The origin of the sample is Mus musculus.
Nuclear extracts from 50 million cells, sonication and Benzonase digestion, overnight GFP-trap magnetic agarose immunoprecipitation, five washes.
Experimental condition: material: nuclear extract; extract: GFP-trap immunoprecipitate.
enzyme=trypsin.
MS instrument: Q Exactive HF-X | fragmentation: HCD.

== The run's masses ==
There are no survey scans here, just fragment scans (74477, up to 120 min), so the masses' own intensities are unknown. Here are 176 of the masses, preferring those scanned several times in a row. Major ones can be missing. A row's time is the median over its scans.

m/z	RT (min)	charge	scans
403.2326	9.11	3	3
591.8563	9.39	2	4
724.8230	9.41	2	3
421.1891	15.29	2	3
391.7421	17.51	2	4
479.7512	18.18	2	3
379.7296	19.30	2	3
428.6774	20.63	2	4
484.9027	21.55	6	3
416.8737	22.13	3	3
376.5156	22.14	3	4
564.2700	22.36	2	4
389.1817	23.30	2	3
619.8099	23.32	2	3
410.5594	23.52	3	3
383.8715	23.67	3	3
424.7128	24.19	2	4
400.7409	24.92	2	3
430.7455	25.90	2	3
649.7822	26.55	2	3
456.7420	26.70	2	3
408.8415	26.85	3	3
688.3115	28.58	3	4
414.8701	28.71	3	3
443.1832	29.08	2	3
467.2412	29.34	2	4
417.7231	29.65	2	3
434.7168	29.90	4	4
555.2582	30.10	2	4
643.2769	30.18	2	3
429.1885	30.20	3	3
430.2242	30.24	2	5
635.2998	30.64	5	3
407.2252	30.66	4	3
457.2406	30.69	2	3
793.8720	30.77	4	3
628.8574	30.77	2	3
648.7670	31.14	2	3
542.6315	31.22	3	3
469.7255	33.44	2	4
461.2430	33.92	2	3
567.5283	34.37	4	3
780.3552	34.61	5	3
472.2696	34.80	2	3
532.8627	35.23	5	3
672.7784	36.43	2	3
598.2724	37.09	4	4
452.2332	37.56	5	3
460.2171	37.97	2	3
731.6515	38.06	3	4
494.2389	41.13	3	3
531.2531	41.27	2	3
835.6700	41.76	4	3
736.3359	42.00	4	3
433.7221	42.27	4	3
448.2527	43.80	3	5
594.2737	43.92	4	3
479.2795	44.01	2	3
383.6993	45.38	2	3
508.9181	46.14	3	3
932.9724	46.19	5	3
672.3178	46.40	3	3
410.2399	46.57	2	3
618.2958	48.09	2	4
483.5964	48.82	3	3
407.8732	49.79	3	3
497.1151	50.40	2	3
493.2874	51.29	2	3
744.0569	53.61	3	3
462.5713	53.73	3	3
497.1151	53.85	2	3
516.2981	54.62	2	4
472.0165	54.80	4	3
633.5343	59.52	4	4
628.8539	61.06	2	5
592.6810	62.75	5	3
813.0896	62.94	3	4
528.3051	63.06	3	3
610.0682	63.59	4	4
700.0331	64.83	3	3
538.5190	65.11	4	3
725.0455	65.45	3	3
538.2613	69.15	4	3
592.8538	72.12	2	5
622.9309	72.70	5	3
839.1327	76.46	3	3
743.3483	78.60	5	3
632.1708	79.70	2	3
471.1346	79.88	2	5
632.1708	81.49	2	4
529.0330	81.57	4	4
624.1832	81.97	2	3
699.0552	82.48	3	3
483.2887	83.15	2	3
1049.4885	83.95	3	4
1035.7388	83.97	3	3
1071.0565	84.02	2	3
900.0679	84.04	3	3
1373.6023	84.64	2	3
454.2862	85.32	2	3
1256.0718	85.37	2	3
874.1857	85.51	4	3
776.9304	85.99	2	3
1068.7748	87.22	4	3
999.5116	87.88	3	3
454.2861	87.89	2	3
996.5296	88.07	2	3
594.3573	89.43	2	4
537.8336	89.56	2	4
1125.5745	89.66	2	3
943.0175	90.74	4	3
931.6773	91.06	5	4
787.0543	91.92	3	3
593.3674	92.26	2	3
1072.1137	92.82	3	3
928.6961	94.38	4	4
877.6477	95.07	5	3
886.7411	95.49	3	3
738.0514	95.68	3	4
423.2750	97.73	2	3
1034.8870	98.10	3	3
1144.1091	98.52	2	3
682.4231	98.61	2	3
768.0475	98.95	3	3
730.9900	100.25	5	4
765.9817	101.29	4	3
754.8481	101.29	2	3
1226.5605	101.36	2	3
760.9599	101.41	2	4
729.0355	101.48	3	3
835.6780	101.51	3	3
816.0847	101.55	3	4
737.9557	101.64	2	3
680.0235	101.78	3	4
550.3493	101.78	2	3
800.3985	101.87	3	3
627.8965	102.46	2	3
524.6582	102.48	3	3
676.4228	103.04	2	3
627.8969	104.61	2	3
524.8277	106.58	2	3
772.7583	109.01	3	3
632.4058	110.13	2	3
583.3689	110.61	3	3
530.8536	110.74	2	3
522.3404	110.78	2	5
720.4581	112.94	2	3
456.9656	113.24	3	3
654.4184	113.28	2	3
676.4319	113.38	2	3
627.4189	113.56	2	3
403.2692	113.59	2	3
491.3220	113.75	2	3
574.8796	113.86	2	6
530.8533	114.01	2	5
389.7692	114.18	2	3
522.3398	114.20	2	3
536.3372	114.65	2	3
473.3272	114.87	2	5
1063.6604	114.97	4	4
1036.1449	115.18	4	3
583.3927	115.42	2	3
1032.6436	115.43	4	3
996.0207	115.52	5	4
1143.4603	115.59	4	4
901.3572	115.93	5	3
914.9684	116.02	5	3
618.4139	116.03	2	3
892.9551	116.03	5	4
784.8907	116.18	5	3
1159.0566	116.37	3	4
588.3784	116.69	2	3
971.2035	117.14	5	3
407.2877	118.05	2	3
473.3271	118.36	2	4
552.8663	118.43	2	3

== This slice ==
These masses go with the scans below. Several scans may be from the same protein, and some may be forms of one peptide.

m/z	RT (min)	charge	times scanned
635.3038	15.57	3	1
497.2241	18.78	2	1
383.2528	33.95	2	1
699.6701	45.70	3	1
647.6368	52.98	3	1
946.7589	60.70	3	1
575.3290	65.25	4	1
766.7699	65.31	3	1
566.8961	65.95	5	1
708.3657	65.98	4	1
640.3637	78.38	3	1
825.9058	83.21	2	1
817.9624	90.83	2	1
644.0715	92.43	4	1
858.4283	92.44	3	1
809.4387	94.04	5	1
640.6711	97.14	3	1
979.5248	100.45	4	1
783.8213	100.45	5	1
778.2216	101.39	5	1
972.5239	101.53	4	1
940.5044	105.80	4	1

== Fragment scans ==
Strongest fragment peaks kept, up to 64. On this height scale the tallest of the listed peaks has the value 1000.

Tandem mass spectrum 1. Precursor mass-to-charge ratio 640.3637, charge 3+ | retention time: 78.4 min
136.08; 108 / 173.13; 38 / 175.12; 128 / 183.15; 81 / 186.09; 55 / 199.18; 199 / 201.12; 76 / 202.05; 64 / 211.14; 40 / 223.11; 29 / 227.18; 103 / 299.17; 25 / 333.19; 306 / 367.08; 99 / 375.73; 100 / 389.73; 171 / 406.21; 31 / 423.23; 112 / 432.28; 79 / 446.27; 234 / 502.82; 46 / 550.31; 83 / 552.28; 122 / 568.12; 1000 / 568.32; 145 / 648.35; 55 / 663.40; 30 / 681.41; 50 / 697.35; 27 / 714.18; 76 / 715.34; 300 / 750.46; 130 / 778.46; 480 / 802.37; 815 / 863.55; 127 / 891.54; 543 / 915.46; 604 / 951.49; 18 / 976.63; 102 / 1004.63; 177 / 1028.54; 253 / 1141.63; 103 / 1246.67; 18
Assignment: GARVPSPILIISYETFR (confident)
Peak identities: 136.08 = imm Y, 173.13 = IS-CO internal, 175.12 = y1, 183.15 = PI-CO internal, 199.18 = IL-CO internal, 201.12 = IS internal, 211.14 = PI internal, 227.18 = IL internal, 333.19 = b7++, 389.73 = b8++, 406.21 = y3-NH3, 423.23 = y3, 446.27 = b9++, 502.82 = b10++, 550.31 = b6-H2O, 552.28 = y4, 568.32 = b6, 648.35 = b7-NH3, 715.34 = y5, 750.46 = a8, 778.46 = b8, 802.37 = y6, 863.55 = a9, 891.54 = b9, 915.46 = y7, 976.63 = a10, 1004.63 = b10, 1028.54 = y8, 1141.63 = y9

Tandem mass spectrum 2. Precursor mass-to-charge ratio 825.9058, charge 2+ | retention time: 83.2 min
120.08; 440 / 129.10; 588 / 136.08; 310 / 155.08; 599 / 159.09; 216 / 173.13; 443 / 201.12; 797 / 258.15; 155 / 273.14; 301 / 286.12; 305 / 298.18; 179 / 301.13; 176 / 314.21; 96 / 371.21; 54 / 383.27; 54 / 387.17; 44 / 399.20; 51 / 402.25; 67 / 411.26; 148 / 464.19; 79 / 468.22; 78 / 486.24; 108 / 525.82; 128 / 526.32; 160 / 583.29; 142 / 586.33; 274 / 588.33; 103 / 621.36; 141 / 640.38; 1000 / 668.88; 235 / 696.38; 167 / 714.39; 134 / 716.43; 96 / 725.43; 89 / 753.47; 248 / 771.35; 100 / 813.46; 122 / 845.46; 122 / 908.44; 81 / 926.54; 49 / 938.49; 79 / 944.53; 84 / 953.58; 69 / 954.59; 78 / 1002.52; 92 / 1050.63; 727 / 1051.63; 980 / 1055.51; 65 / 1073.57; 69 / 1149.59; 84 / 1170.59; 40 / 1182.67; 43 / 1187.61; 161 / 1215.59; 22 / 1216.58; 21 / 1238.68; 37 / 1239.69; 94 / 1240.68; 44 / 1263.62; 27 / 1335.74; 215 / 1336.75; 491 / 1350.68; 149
Assignment: NWYNEVEKWLGGR (confident)
Peak identities: 136.08 = imm Y, 159.09 = imm W, 273.14 = a2, 301.13 = b2, 402.25 = y4, 464.19 = b3, 588.33 = y5, 716.43 = y6, 845.46 = y7, 944.53 = y8, 1073.57 = y9, 1170.59 = y10-NH3, 1187.61 = y10, 1350.68 = y11
Further peaks fit a co-eluting peptide: TVIPGMPTVIPPGLTR (2+), giving 201.12 = b2, 314.21 = b3, 411.26 = b4, 640.38 = y6, 696.38 = b7, 753.47 = y7, 953.58 = y9, 1050.63 = y10, 1335.74 = y13

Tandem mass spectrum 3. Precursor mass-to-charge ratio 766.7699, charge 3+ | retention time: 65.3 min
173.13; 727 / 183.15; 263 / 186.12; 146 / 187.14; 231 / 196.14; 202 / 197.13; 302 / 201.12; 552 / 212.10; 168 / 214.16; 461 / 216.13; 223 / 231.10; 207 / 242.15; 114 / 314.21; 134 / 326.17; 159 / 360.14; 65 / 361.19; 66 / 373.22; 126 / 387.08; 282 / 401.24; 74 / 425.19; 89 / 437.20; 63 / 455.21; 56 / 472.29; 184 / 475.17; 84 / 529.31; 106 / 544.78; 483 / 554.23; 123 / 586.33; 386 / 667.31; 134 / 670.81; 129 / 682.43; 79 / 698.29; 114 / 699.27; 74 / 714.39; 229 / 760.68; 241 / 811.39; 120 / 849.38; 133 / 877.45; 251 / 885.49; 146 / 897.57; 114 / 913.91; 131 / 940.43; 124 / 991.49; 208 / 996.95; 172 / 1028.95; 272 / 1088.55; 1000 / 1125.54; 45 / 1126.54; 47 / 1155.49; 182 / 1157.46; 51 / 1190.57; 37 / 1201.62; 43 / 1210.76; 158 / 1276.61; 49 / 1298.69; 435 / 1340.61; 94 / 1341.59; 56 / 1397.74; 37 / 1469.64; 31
Assignment: SILSKPFKVPIPNYQGPLGSR (confident)
Peak identities: 173.13 = a2, 197.13 = VP internal, 201.12 = b2, 212.10 = PN internal, 216.13 = SK internal, 314.21 = b3, 373.22 = KPF internal, 401.24 = b4, 472.29 = PFKV internal, 529.31 = y5, 544.78 = y10++, 586.33 = y6, 682.43 = PFKVPI internal, 714.39 = y7, 877.45 = y8, 885.49 = b16++, 991.49 = y9, 1088.55 = y10, 1210.76 = b11, 1298.69 = y12
Further peaks fit a co-eluting peptide: QITEEDLEGKTEEEIEM[Oxidation]MK (3+), giving 242.15 = b2, 425.19 = y3, 554.23 = y4, 1155.49 = y9, 1340.61 = y11

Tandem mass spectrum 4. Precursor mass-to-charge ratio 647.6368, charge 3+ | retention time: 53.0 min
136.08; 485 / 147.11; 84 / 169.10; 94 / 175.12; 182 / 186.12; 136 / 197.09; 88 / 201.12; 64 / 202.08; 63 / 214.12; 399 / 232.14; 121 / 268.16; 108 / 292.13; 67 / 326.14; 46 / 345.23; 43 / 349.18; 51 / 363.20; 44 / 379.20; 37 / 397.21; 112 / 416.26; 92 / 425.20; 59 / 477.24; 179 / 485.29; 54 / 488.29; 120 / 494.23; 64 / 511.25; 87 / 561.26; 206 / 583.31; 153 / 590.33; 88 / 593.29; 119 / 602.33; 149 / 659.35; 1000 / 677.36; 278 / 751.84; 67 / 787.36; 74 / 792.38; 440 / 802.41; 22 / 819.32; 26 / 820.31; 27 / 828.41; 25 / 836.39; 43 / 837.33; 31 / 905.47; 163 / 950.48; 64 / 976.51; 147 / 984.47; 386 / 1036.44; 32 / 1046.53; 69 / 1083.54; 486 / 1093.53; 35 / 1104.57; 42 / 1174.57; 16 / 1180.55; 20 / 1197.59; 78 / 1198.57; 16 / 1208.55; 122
Assignment: NSENQTYQALDSLNTSR (confident)
Peak identities: 136.08 = imm Y, 175.12 = y1, 201.12 = SL internal, 202.08 = b2, 292.13 = YQ internal, 363.20 = y3, 477.24 = y4, 590.33 = y5, 659.35 = y6-H2O, 677.36 = y6, 792.38 = y7, 819.32 = b7-H2O, 820.31 = b7-NH3, 837.33 = b7, 905.47 = y8, 976.51 = y9, 1036.44 = b9, 1104.57 = y10

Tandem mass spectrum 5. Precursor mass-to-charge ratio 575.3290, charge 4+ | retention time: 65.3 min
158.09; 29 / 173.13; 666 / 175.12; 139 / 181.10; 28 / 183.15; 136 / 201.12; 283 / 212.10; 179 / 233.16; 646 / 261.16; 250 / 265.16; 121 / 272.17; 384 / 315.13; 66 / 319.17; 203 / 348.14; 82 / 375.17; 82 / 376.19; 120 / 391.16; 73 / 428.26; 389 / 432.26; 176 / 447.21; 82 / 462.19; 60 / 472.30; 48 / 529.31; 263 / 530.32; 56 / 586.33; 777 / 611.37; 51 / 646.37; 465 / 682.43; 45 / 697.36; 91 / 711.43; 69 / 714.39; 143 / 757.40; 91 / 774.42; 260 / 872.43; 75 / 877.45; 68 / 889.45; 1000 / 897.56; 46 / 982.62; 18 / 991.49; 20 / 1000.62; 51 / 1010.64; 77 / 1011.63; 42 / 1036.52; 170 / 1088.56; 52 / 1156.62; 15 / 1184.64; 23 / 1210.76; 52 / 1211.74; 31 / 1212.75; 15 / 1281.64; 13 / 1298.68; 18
The same neutral mass as scan 3, in a different charge state and at about the same time. Shared peaks include that scan's b2, b11, y5, y6, y7, y8 and y12.
Assignment: SILSKPFKVPIPNYQGPLGSR (confident)
Peak identities: 158.09 = y1-NH3, 173.13 = a2, 175.12 = y1, 201.12 = b2, 265.16 = y5++, 319.17 = y3, 375.17 = PNY internal, 432.26 = y4, 529.31 = y5, 586.33 = y6, 682.43 = PFKVPI internal, 697.36 = y7-NH3, 711.43 = b13++, 714.39 = y7, 877.45 = y8, 982.62 = b9-H2O, 1000.62 = b9, 1210.76 = b11, 1298.68 = y12
Further peaks fit a co-eluting peptide: LFDQAFGVPR (2+), giving 261.16 = b2, 272.17 = y2, 376.19 = b3, 428.26 = y4, 646.37 = y6, 774.42 = y7, 889.45 = y8, 1036.52 = y9

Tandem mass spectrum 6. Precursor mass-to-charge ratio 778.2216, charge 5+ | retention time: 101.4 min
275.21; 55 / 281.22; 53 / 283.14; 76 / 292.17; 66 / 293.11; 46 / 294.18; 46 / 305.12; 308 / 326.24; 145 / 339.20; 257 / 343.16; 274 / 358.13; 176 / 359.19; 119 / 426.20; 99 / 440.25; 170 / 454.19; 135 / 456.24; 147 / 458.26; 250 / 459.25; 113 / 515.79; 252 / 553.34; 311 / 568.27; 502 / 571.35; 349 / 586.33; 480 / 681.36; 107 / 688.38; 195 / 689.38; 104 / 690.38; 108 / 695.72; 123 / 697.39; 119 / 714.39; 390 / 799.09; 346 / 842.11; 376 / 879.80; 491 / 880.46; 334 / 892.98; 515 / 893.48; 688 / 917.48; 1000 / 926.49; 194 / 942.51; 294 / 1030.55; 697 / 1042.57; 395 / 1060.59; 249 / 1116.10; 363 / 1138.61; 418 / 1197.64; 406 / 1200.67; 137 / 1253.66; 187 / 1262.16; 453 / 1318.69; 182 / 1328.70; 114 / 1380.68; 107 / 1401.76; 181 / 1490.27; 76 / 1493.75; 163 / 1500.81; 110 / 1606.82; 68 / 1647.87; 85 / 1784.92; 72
Assignment: VLISGTPIQNDLLEYFSLVHFVNSGILGTAHEFKK (confident)
Peak identities: 275.21 = y2, 293.11 = EY internal, 326.24 = b3, 339.20 = PIQ internal, 343.16 = NDL internal, 358.13 = QND internal, 359.19 = ISGT internal, 440.25 = TPIQ internal, 456.24 = NDLL internal, 459.25 = y8++, 515.79 = y9++, 553.34 = b6-H2O, 568.27 = PIQND internal, 571.35 = b6, 681.36 = PIQNDL internal, 688.38 = y5, 892.98 = y16++, 893.48 = y16++ 13C, 917.48 = y8, 942.51 = y17++, 1030.55 = y9, 1042.57 = y19++, 1116.10 = y20++, 1138.61 = b11, 1197.64 = y21++, 1200.67 = y11, 1253.66 = y22-NH3++, 1262.16 = y22++, 1318.69 = y23++, 1401.76 = y13, 1500.81 = y14, 1647.87 = y15, 1784.92 = y16

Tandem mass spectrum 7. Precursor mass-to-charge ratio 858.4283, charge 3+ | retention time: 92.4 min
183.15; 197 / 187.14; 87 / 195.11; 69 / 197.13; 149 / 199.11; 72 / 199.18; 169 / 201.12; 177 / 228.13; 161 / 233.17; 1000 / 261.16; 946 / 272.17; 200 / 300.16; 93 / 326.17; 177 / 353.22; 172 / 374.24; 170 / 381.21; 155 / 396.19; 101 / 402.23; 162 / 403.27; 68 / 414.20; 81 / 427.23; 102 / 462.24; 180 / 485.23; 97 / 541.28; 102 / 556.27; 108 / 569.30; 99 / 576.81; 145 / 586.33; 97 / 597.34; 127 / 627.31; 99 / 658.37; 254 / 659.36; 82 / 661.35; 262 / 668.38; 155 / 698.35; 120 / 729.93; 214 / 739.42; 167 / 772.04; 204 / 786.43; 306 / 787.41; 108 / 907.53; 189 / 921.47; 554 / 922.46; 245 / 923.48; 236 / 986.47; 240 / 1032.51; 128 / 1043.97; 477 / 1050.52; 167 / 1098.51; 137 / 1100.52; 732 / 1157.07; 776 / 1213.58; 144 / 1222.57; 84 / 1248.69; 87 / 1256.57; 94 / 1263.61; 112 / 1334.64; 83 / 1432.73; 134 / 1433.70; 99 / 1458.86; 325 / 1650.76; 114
Assignment: FLIIDEADRMIDSMHQSWLPR (confident)
Peak identities: 233.17 = a2, 261.16 = b2, 272.17 = y2, 374.24 = b3, 462.24 = y7++, 658.37 = y5, 786.43 = y6, 923.48 = y7, 986.47 = y16++, 1043.97 = y17++, 1100.52 = y18++, 1157.07 = y19++, 1213.58 = y20++, 1256.57 = y10, 1432.73 = b12, 1650.76 = b14

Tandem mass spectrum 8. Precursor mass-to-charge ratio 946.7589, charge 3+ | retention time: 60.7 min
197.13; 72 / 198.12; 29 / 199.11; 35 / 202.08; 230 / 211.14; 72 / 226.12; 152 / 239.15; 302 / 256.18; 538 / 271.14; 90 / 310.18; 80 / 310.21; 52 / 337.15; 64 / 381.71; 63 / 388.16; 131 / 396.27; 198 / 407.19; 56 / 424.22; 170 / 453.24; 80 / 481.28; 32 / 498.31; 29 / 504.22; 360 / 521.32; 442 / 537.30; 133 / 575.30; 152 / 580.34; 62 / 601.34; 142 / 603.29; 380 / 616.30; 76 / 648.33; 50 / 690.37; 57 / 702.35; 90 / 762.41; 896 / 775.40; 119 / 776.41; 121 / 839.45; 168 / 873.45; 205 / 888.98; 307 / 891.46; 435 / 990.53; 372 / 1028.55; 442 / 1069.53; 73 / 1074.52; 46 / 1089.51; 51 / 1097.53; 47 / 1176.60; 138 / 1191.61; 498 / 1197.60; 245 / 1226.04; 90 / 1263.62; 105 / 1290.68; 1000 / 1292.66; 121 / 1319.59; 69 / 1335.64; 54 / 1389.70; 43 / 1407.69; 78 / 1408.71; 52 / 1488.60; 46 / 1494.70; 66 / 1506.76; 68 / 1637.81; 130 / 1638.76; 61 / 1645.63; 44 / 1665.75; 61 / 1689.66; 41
Assignment: SNWSNGDQHFGNSGSSWVEPQINYK (confident)
Peak identities: 202.08 = b2, 310.18 = y2, 381.71 = y6++, 388.16 = b3, 407.19 = y3-NH3, 424.22 = y3, 453.24 = PQIN internal, 537.30 = y4, 616.30 = PQINY internal, 648.33 = y5-NH3, 762.41 = y6, 873.45 = y7-H2O, 891.46 = y7, 990.53 = y8, 1176.60 = y9, 1226.04 = y22++, 1407.69 = y12, 1488.60 = b14, 1645.63 = b16-NH3

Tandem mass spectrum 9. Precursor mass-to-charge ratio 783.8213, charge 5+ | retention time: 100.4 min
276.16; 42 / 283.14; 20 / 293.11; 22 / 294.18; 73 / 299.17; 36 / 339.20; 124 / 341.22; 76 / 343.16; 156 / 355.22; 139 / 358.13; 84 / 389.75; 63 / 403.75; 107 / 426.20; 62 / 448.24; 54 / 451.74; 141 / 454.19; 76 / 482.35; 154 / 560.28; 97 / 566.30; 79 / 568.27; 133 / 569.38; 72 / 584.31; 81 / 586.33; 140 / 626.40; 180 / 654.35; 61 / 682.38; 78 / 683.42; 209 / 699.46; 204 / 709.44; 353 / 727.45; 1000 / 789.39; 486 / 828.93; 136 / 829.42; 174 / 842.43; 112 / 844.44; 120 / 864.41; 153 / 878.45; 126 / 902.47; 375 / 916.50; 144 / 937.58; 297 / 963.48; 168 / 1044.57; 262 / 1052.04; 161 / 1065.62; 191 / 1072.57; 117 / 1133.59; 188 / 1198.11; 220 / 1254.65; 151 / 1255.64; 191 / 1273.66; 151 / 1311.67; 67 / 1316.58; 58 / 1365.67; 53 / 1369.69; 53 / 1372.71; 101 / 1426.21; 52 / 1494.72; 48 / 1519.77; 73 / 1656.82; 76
Assignment: RVLISGTPIQNDLLEYFSLVHFVNSGILGTAHEFK (confident)
Peak identities: 293.11 = EY internal, 294.18 = y2, 339.20 = PIQ internal, 343.16 = NDL internal, 355.22 = b7-H2O++, 358.13 = QND internal, 403.75 = b8-H2O++, 451.74 = y8++, 482.35 = b4, 560.28 = y4, 568.27 = PIQND internal, 569.38 = b5, 626.40 = b6, 709.44 = b7-H2O, 727.45 = b7, 789.39 = y7, 828.93 = y15++, 829.42 = y15++ 13C, 878.45 = y16++, 902.47 = y8, 937.58 = b9, 1052.04 = y19++, 1072.57 = y10, 1133.59 = y20++, 1198.11 = y21++, 1254.65 = y22++, 1255.64 = y12-H2O, 1273.66 = y12, 1372.71 = y13, 1519.77 = y14, 1656.82 = y15

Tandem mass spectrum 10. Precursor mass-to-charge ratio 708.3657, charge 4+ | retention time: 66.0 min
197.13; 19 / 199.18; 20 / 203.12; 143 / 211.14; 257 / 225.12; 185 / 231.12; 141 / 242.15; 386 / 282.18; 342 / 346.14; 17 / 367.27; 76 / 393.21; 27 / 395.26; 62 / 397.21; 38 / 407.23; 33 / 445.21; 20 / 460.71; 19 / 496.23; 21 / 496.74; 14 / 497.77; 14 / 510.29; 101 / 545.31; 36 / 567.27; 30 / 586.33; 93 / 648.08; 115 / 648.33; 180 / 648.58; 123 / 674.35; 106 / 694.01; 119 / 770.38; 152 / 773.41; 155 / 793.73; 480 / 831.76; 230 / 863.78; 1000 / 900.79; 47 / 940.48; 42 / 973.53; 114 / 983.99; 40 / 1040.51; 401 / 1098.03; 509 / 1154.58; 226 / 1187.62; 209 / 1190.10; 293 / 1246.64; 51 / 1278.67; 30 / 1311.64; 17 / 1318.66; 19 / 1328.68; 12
Assignment: IQPLAIDGGSKDEIDRKLEGFMNQR (probable)
Peak identities: 211.14 = PL internal, 225.12 = b2-NH3, 242.15 = b2, 282.18 = PLA internal, 395.26 = PLAI internal, 510.29 = PLAID internal, 648.08 = y23++++, 648.33 = y23++++ 13C, 648.58 = y23++++ 13C2, 694.01 = y18+++, 793.73 = y21+++, 863.78 = y23+++, 1040.51 = y18++, 1098.03 = y19++, 1154.58 = y20++, 1190.10 = y21++, 1246.64 = y22++, 1278.67 = y10, 1328.68 = b24++

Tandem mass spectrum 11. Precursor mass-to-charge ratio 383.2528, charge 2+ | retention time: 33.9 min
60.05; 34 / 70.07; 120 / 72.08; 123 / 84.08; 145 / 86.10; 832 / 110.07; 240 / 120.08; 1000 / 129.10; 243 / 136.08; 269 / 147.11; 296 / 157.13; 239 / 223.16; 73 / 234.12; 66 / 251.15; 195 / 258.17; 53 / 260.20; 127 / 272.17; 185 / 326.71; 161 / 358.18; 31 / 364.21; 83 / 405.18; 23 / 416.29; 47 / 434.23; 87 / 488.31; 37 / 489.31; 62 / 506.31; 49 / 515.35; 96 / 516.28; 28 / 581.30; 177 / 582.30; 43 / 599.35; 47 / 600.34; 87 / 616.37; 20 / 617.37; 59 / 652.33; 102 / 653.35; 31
Assignment: LHVGVLK (confident)
Peak identities: 72.08 = imm V, 84.08 = imm K-NH3, 86.10 = imm L/I, 110.07 = imm H, 129.10 = y1-H2O, 147.11 = y1, 223.16 = a2, 251.15 = b2, 260.20 = y2, 326.71 = y6++, 416.29 = y4, 506.31 = b5

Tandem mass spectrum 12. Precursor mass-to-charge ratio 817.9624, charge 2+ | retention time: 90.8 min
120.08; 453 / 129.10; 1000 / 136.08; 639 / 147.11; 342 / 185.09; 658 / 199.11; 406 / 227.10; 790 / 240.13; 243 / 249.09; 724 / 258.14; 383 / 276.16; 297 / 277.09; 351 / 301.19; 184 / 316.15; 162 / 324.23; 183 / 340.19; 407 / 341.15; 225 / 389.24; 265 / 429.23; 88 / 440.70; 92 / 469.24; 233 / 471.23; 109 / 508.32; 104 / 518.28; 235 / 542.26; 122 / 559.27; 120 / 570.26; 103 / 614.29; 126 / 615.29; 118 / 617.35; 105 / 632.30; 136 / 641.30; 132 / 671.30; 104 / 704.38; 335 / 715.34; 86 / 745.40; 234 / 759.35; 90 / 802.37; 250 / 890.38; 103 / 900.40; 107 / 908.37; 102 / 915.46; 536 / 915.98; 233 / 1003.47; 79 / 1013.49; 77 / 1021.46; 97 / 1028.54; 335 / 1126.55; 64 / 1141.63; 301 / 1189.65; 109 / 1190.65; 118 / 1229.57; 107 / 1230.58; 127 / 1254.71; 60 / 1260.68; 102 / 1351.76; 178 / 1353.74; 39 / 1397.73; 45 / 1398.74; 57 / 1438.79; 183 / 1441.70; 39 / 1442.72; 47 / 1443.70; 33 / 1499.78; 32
Against scan 1, the neutral mass is about 284.16 Da lighter. The peaks in common include that scan's y5, y6, y7, y8 and y9.
Assignment: VPSPILIISYETFR (confident)
Peak identities: 120.08 = imm F, 136.08 = imm Y, 324.23 = PIL internal, 715.34 = y5, 802.37 = y6, 915.46 = y7, 1028.54 = y8, 1141.63 = y9, 1254.71 = y10, 1351.76 = y11, 1438.79 = y12
Further peaks fit a co-eluting peptide: M[Oxidation]EPENKYLPELMAEKDSLDPSFTHAMQLLSVEIEK (5+), giving 147.11 = y1, 276.16 = y2, 277.09 = b2, 389.24 = y3, 518.28 = y4, 617.35 = y5, 704.38 = y6, 1021.46 = b8, 1189.65 = y10, 1260.68 = y11

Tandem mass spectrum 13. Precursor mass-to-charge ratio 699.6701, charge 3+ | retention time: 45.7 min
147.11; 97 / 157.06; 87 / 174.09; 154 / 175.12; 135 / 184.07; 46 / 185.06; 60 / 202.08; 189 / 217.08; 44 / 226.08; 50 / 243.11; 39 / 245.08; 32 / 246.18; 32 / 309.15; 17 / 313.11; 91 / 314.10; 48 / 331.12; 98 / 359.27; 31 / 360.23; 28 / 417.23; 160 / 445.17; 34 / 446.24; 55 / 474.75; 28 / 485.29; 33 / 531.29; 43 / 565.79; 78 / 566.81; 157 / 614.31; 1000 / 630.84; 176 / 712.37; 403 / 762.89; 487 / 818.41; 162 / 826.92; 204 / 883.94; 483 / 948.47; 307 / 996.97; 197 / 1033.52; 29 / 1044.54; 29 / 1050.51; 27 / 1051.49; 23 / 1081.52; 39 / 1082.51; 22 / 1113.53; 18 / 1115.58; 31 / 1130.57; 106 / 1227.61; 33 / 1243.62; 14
Assignment: NSENQTYQALDSLNTSRR (confident)
Peak identities: 174.09 = a2, 175.12 = y1, 184.07 = b2-H2O, 185.06 = b2-NH3, 202.08 = b2, 217.08 = SE internal, 243.11 = NQ internal, 313.11 = b3-H2O, 314.10 = b3-NH3, 331.12 = b3, 417.23 = y7++, 445.17 = b4, 474.75 = y8++, 531.29 = y9++, 566.81 = y10++, 630.84 = y11++, 712.37 = y12++, 762.89 = y13++, 818.41 = y14-NH3++, 826.92 = y14++, 883.94 = y15++, 948.47 = y16++, 1044.54 = y9-NH3, 1115.58 = y10-NH3

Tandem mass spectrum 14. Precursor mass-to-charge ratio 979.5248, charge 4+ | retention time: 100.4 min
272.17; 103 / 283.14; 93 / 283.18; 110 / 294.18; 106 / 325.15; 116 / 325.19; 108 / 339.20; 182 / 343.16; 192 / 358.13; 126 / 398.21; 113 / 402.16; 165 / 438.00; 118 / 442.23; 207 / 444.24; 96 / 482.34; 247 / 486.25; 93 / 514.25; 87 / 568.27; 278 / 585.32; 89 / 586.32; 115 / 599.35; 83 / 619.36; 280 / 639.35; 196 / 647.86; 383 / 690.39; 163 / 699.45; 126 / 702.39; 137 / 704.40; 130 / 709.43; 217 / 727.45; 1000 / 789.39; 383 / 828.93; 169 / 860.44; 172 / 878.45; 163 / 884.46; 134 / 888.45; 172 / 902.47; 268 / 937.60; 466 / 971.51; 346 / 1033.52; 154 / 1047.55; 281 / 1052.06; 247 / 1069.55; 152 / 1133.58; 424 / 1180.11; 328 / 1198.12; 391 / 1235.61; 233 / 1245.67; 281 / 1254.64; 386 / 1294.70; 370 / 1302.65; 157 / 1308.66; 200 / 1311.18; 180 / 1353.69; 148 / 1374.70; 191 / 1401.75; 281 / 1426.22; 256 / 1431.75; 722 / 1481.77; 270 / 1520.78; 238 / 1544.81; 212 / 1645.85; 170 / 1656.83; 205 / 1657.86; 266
The same neutral mass as scan 9, in a different charge state and at about the same time. The peaks in common include that scan's y7, y8, y15, y15++, y16++, y20++, y21++ and y22++.
Assignment: RVLISGTPIQNDLLEYFSLVHFVNSGILGTAHEFK (probable)
Peak identities: 294.18 = y2, 339.20 = PIQ internal, 343.16 = NDL internal, 358.13 = QND internal, 482.34 = b4, 568.27 = PIQND internal, 639.35 = b12-NH3++, 647.86 = b12++, 699.45 = a7, 704.40 = b13++, 709.43 = b7-H2O, 727.45 = b7, 789.39 = y7, 828.93 = y15++, 878.45 = y16++, 884.46 = y8-H2O, 902.47 = y8, 937.60 = b9, 971.51 = b17-H2O++, 1052.06 = y19++, 1133.58 = y20++, 1198.12 = y21++, 1254.64 = y22++, 1294.70 = b12, 1311.18 = y23++, 1656.83 = y15

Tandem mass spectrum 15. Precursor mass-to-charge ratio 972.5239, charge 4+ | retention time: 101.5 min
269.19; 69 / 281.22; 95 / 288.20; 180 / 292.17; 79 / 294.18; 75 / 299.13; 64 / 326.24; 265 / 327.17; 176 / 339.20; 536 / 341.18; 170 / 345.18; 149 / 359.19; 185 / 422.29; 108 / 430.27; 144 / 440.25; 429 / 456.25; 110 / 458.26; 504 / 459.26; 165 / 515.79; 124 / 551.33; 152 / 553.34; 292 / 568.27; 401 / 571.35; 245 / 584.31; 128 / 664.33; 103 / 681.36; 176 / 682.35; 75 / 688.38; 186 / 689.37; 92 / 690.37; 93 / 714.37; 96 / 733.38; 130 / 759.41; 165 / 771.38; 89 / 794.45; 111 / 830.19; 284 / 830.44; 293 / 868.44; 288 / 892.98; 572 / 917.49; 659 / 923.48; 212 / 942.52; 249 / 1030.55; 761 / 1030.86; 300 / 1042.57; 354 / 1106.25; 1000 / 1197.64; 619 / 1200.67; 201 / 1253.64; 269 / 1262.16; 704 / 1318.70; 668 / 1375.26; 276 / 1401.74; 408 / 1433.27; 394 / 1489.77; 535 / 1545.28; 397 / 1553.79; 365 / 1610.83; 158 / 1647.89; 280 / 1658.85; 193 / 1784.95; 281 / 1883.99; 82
Same neutral mass as scan 6, at another charge and at about the same time. Recurring here: scan 6's y15, y16, y16++, y17++, y19++, y21++, y22++ and y23++.
Assignment: VLISGTPIQNDLLEYFSLVHFVNSGILGTAHEFKK (confident)
Peak identities: 326.24 = b3, 339.20 = PIQ internal, 359.19 = ISGT internal, 440.25 = TPIQ internal, 456.25 = NDLL internal, 515.79 = y9++, 551.33 = y4, 553.34 = b6-H2O, 568.27 = PIQND internal, 571.35 = b6, 681.36 = PIQNDL internal, 688.38 = y5, 759.41 = y6, 892.98 = y16++, 917.49 = y8, 942.52 = y17++, 1030.55 = y9, 1042.57 = y19++, 1106.25 = y29+++, 1197.64 = y21++, 1200.67 = y11, 1253.64 = y22-NH3++, 1262.16 = y22++, 1318.70 = y23++, 1375.26 = y24++, 1401.74 = y13, 1489.77 = y26++, 1545.28 = y27-NH3++, 1553.79 = y27++, 1647.89 = y15, 1658.85 = y29++, 1784.95 = y16, 1883.99 = y17

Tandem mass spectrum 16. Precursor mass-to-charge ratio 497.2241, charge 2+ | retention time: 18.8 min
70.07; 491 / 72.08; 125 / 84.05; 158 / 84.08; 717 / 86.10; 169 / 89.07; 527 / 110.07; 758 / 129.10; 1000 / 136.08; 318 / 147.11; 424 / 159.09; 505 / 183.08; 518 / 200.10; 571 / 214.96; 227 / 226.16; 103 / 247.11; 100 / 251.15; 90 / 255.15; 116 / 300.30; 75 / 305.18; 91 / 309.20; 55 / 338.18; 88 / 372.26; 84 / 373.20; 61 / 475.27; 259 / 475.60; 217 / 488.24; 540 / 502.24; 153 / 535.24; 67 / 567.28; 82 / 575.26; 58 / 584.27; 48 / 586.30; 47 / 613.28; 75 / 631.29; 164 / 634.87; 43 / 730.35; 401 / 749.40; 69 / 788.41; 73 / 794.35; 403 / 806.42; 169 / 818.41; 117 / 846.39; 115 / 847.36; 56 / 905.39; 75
Assignment: AQYEEM[Oxidation]AK[Label:13C(6)15N(2)] (confident)
Peak identities: 84.05 = imm E-H2O, 136.08 = imm Y, 183.08 = b2-NH3, 200.10 = b2, 309.20 = y3-CH4SO, 373.20 = y3, 502.24 = y4, 613.28 = y5-H2O, 631.29 = y5, 730.35 = y6-CH4SO, 794.35 = y6, 905.39 = y7-NH3

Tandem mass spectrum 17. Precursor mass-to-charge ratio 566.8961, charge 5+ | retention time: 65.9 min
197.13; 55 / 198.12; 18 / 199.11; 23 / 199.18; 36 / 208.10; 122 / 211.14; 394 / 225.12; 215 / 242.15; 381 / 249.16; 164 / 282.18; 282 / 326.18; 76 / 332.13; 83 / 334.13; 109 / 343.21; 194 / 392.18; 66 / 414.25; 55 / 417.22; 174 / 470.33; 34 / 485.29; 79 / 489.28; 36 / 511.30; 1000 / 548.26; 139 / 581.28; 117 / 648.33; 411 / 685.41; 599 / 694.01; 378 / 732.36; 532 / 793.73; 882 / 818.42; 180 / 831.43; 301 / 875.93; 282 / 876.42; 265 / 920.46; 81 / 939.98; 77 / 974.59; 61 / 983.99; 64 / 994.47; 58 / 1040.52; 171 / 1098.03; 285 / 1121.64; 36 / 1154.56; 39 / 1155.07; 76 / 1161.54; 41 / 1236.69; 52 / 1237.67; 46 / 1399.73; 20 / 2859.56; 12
Same neutral mass as scan 10, in a different charge state and at about the same time. Shared peaks include that scan's b2, y18++, y18+++, y19++, y20++ and y21+++.
Assignment: IQPLAIDGGSKDEIDRKLEGFMNQR (confident)
Peak identities: 211.14 = PL internal, 225.12 = b2-NH3, 242.15 = b2, 282.18 = PLA internal, 417.22 = y3, 548.26 = y4, 694.01 = y18+++, 732.36 = y19+++, 793.73 = y21+++, 818.42 = y13++, 831.43 = y22+++, 875.93 = y14++, 939.98 = y15++, 994.47 = y8, 1040.52 = y18++, 1098.03 = y19++, 1154.56 = y20++, 1155.07 = y20++ 13C

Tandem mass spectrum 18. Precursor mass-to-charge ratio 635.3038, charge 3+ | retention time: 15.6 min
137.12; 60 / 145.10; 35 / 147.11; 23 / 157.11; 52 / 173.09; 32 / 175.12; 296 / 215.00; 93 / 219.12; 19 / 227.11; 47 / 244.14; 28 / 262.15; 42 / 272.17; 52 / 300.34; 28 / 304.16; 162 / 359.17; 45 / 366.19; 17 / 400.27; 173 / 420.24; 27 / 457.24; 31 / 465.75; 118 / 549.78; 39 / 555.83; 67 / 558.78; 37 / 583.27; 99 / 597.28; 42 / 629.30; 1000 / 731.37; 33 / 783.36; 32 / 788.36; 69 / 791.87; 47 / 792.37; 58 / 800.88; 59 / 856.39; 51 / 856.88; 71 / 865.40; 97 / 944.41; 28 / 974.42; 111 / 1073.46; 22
Assignment: SRDAAASEADRQRGEER (probable)
Peak identities: 157.11 = y1-H2O, 175.12 = y1, 227.11 = b2-NH3, 244.14 = b2, 304.16 = y2, 359.17 = b3, 457.24 = y7-NH3++, 465.75 = y7++, 549.78 = y9-H2O++, 558.78 = y9++, 629.30 = precursor-H2O+++, 788.36 = b8, 791.87 = b15-H2O++, 792.37 = b15-NH3++, 800.88 = b15++, 856.39 = b16-H2O++, 856.88 = b16-NH3++, 865.40 = b16++, 974.42 = b10

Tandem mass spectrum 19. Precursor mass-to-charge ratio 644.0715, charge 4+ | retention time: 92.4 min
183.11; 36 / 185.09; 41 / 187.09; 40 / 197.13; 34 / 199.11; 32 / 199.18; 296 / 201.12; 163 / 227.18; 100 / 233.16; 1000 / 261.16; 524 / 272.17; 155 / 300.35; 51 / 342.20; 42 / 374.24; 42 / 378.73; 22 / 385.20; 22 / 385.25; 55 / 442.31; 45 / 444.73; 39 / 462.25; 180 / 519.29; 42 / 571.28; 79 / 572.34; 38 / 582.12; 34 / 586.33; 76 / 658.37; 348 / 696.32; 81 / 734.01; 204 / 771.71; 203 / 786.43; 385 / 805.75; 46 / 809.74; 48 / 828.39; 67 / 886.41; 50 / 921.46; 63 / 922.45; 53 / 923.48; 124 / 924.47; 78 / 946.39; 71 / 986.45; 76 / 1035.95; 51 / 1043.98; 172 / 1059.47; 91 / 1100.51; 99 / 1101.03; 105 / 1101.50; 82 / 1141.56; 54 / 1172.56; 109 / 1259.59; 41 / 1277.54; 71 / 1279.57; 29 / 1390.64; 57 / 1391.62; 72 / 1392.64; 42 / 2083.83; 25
The same neutral mass as scan 7, at another charge and at about the same time. The peaks in common include scan 7's b3, y2, y5, y6, y7, y7++, y17++ and y18++.
Assignment: FLIIDEADRMIDSMHQSWLPR (confident)
Peak identities: 199.18 = LI-CO internal, 227.18 = LI internal, 233.16 = a2, 261.16 = b2, 272.17 = y2, 342.20 = IID internal, 374.24 = b3, 385.20 = y6-NH3++, 385.25 = y3, 462.25 = y7++, 571.28 = y9++, 658.37 = y5, 696.32 = y17+++, 734.01 = y18+++, 771.71 = y19+++, 786.43 = y6, 923.48 = y7, 1043.98 = y17++, 1100.51 = y18++, 1141.56 = y9

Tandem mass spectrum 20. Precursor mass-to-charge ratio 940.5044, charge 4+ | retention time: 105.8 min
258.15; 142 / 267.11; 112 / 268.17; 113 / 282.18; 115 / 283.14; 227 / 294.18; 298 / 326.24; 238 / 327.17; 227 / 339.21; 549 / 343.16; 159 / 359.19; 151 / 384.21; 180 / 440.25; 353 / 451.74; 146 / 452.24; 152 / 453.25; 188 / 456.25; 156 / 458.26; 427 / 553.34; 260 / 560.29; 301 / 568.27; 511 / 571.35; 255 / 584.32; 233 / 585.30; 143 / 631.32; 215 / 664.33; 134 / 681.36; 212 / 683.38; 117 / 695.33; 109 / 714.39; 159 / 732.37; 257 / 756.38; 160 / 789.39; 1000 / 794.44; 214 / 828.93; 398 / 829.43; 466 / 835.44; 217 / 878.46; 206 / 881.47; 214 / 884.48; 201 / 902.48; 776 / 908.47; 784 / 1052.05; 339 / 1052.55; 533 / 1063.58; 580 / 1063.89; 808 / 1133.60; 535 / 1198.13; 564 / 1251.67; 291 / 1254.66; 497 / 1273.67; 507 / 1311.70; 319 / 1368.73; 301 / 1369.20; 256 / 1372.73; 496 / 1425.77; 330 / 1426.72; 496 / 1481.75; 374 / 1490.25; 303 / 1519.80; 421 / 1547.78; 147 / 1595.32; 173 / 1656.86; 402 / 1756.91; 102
Against scan 15, the neutral mass is about 128.08 Da lighter. Shared peaks include scan 15's b3 and b6. Moved by the same mass, divided by the ion's charge: that scan's y8 to 789.39 (y7 here), y9 to 902.48 (y8 here), y9++ to 451.74 (y8++ here), y13 to 1273.67 (y12 here), y15 to 1519.80 (y14 here).
Assignment: VLISGTPIQNDLLEYFSLVHFVNSGILGTAHEFK (confident)
Peak identities: 258.15 = ISG internal, 267.11 = HE internal, 294.18 = y2, 326.24 = b3, 339.21 = PIQ internal, 343.16 = NDL internal, 359.19 = ISGT internal, 440.25 = TPIQ internal, 451.74 = y8++, 452.24 = y8++ 13C, 453.25 = PIQN internal, 553.34 = b6-H2O, 560.29 = y4, 568.27 = PIQND internal, 571.35 = b6, 631.32 = y5, 681.36 = PIQNDL internal, 732.37 = y6, 789.39 = y7, 828.93 = y15++, 829.43 = y15++ 13C, 878.46 = y16++, 884.48 = y8-H2O, 902.48 = y8, 1052.05 = y19++, 1052.55 = y19++ 13C, 1133.60 = y20++, 1198.13 = y21++, 1254.66 = y22++, 1273.67 = y12, 1372.73 = y13, 1519.80 = y14, 1656.86 = y15

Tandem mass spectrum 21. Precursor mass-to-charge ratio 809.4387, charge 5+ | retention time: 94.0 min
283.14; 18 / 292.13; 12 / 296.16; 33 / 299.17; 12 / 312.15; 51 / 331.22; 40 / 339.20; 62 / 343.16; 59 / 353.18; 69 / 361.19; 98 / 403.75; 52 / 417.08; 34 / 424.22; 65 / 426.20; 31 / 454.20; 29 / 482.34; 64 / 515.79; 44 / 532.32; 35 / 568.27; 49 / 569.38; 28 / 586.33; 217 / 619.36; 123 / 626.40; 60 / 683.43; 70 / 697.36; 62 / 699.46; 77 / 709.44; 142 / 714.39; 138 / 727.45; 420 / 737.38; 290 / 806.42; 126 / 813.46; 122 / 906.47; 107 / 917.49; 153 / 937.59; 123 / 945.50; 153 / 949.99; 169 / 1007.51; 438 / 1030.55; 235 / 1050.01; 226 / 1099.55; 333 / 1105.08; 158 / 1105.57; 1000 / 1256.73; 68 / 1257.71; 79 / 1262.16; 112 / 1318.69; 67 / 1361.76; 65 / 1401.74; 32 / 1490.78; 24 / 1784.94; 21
Against scan 9, this peptide measures about 128.09 Da heavier. Shared peaks include that scan's b4, b5, b6, b7 and b9. Shifted by that mass, divided by the ion's charge: scan 9's y7 to 917.49 (y8 here), y8++ to 515.79 (y9++ here), y12 to 1401.74 (y13 here), y15 to 1784.94 (y16 here), y21++ to 1262.16 (y22++ here).
Assignment: RVLISGTPIQNDLLEYFSLVHFVNSGILGTAHEFKK (probable)
Peak identities: 339.20 = PIQ internal, 343.16 = NDL internal, 361.19 = FVN internal, 403.75 = b8-H2O++, 482.34 = b4, 515.79 = y9++, 568.27 = PIQND internal, 569.38 = b5, 626.40 = b6, 699.46 = a7, 709.44 = b7-H2O, 727.45 = b7, 917.49 = y8, 937.59 = b9, 1262.16 = y22++, 1318.69 = y23++, 1401.74 = y13, 1784.94 = y16

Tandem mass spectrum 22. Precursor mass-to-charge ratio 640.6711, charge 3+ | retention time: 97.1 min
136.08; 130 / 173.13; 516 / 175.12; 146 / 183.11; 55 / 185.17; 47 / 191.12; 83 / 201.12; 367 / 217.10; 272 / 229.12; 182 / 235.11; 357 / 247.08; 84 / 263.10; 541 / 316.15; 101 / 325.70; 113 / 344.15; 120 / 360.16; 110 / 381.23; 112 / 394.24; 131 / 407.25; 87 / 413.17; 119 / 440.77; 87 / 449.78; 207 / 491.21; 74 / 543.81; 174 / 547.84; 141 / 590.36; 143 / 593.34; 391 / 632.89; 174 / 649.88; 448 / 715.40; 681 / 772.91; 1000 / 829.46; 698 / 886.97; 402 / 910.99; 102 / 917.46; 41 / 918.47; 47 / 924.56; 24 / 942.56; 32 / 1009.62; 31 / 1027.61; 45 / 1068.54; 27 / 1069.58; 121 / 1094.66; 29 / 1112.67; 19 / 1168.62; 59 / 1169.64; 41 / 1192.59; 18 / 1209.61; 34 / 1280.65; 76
Assignment: FDIDMLVSLLRQENAR (confident)
Peak identities: 173.13 = SL-CO internal, 175.12 = y1, 183.11 = SL-H2O internal, 201.12 = SL internal, 229.12 = DI internal, 235.11 = a2, 247.08 = DM internal, 263.10 = b2, 344.15 = DID internal, 360.16 = IDM internal, 491.21 = b4, 543.81 = y9++, 593.34 = y10++, 649.88 = y11++, 715.40 = y12++, 772.91 = y13++, 829.46 = y14++, 886.97 = y15++, 1069.58 = y9-NH3

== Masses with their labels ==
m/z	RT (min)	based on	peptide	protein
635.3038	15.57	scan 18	SRDAAASEADRQRGEER	Rad54l
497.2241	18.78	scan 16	AQYEEM[Oxidation]AK[Label:13C(6)15N(2)]	-
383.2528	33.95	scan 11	LHVGVLK	Rad54l
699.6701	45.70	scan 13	NSENQTYQALDSLNTSRR	Rad54l
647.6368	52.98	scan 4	NSENQTYQALDSLNTSR	Rad54l
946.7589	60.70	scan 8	SNWSNGDQHFGNSGSSWVEPQINYK	Nxt2
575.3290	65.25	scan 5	SILSKPFKVPIPNYQGPLGSR	Rad54l
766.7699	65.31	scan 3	SILSKPFKVPIPNYQGPLGSR	Rad54l
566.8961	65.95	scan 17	IQPLAIDGGSKDEIDRKLEGFMNQR	Rad54l
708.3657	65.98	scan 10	IQPLAIDGGSKDEIDRKLEGFMNQR	Rad54l
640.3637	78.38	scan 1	GARVPSPILIISYETFR	Rad54l
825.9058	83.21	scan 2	NWYNEVEKWLGGR	Rad54l
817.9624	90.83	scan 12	VPSPILIISYETFR	Rad54l
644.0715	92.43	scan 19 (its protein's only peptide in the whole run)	FLIIDEADRMIDSMHQSWLPR	Ddx51 (rests on one peptide)
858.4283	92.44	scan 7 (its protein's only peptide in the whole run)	FLIIDEADRMIDSMHQSWLPR	Ddx51 (rests on one peptide)
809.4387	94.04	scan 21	RVLISGTPIQNDLLEYFSLVHFVNSGILGTAHEFKK	Rad54l
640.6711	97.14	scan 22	FDIDMLVSLLRQENAR	Malsu1
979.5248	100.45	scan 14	RVLISGTPIQNDLLEYFSLVHFVNSGILGTAHEFK	Rad54l
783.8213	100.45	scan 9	RVLISGTPIQNDLLEYFSLVHFVNSGILGTAHEFK	Rad54l
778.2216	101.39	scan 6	VLISGTPIQNDLLEYFSLVHFVNSGILGTAHEFKK	Rad54l
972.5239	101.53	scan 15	VLISGTPIQNDLLEYFSLVHFVNSGILGTAHEFKK	Rad54l
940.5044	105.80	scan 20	VLISGTPIQNDLLEYFSLVHFVNSGILGTAHEFK	Rad54l

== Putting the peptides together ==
- Scans 1, 2, 3, 4, 5, 6, 9, 10, 11, 12, 13, 14, 15, 17, 18, 20 and 21: 13 peptides of DNA repair and recombination protein RAD54-like (Rad54l, P70270). These scans cover residues 76-96, 225-286, 303-355 and 364-380 of its 747 residues.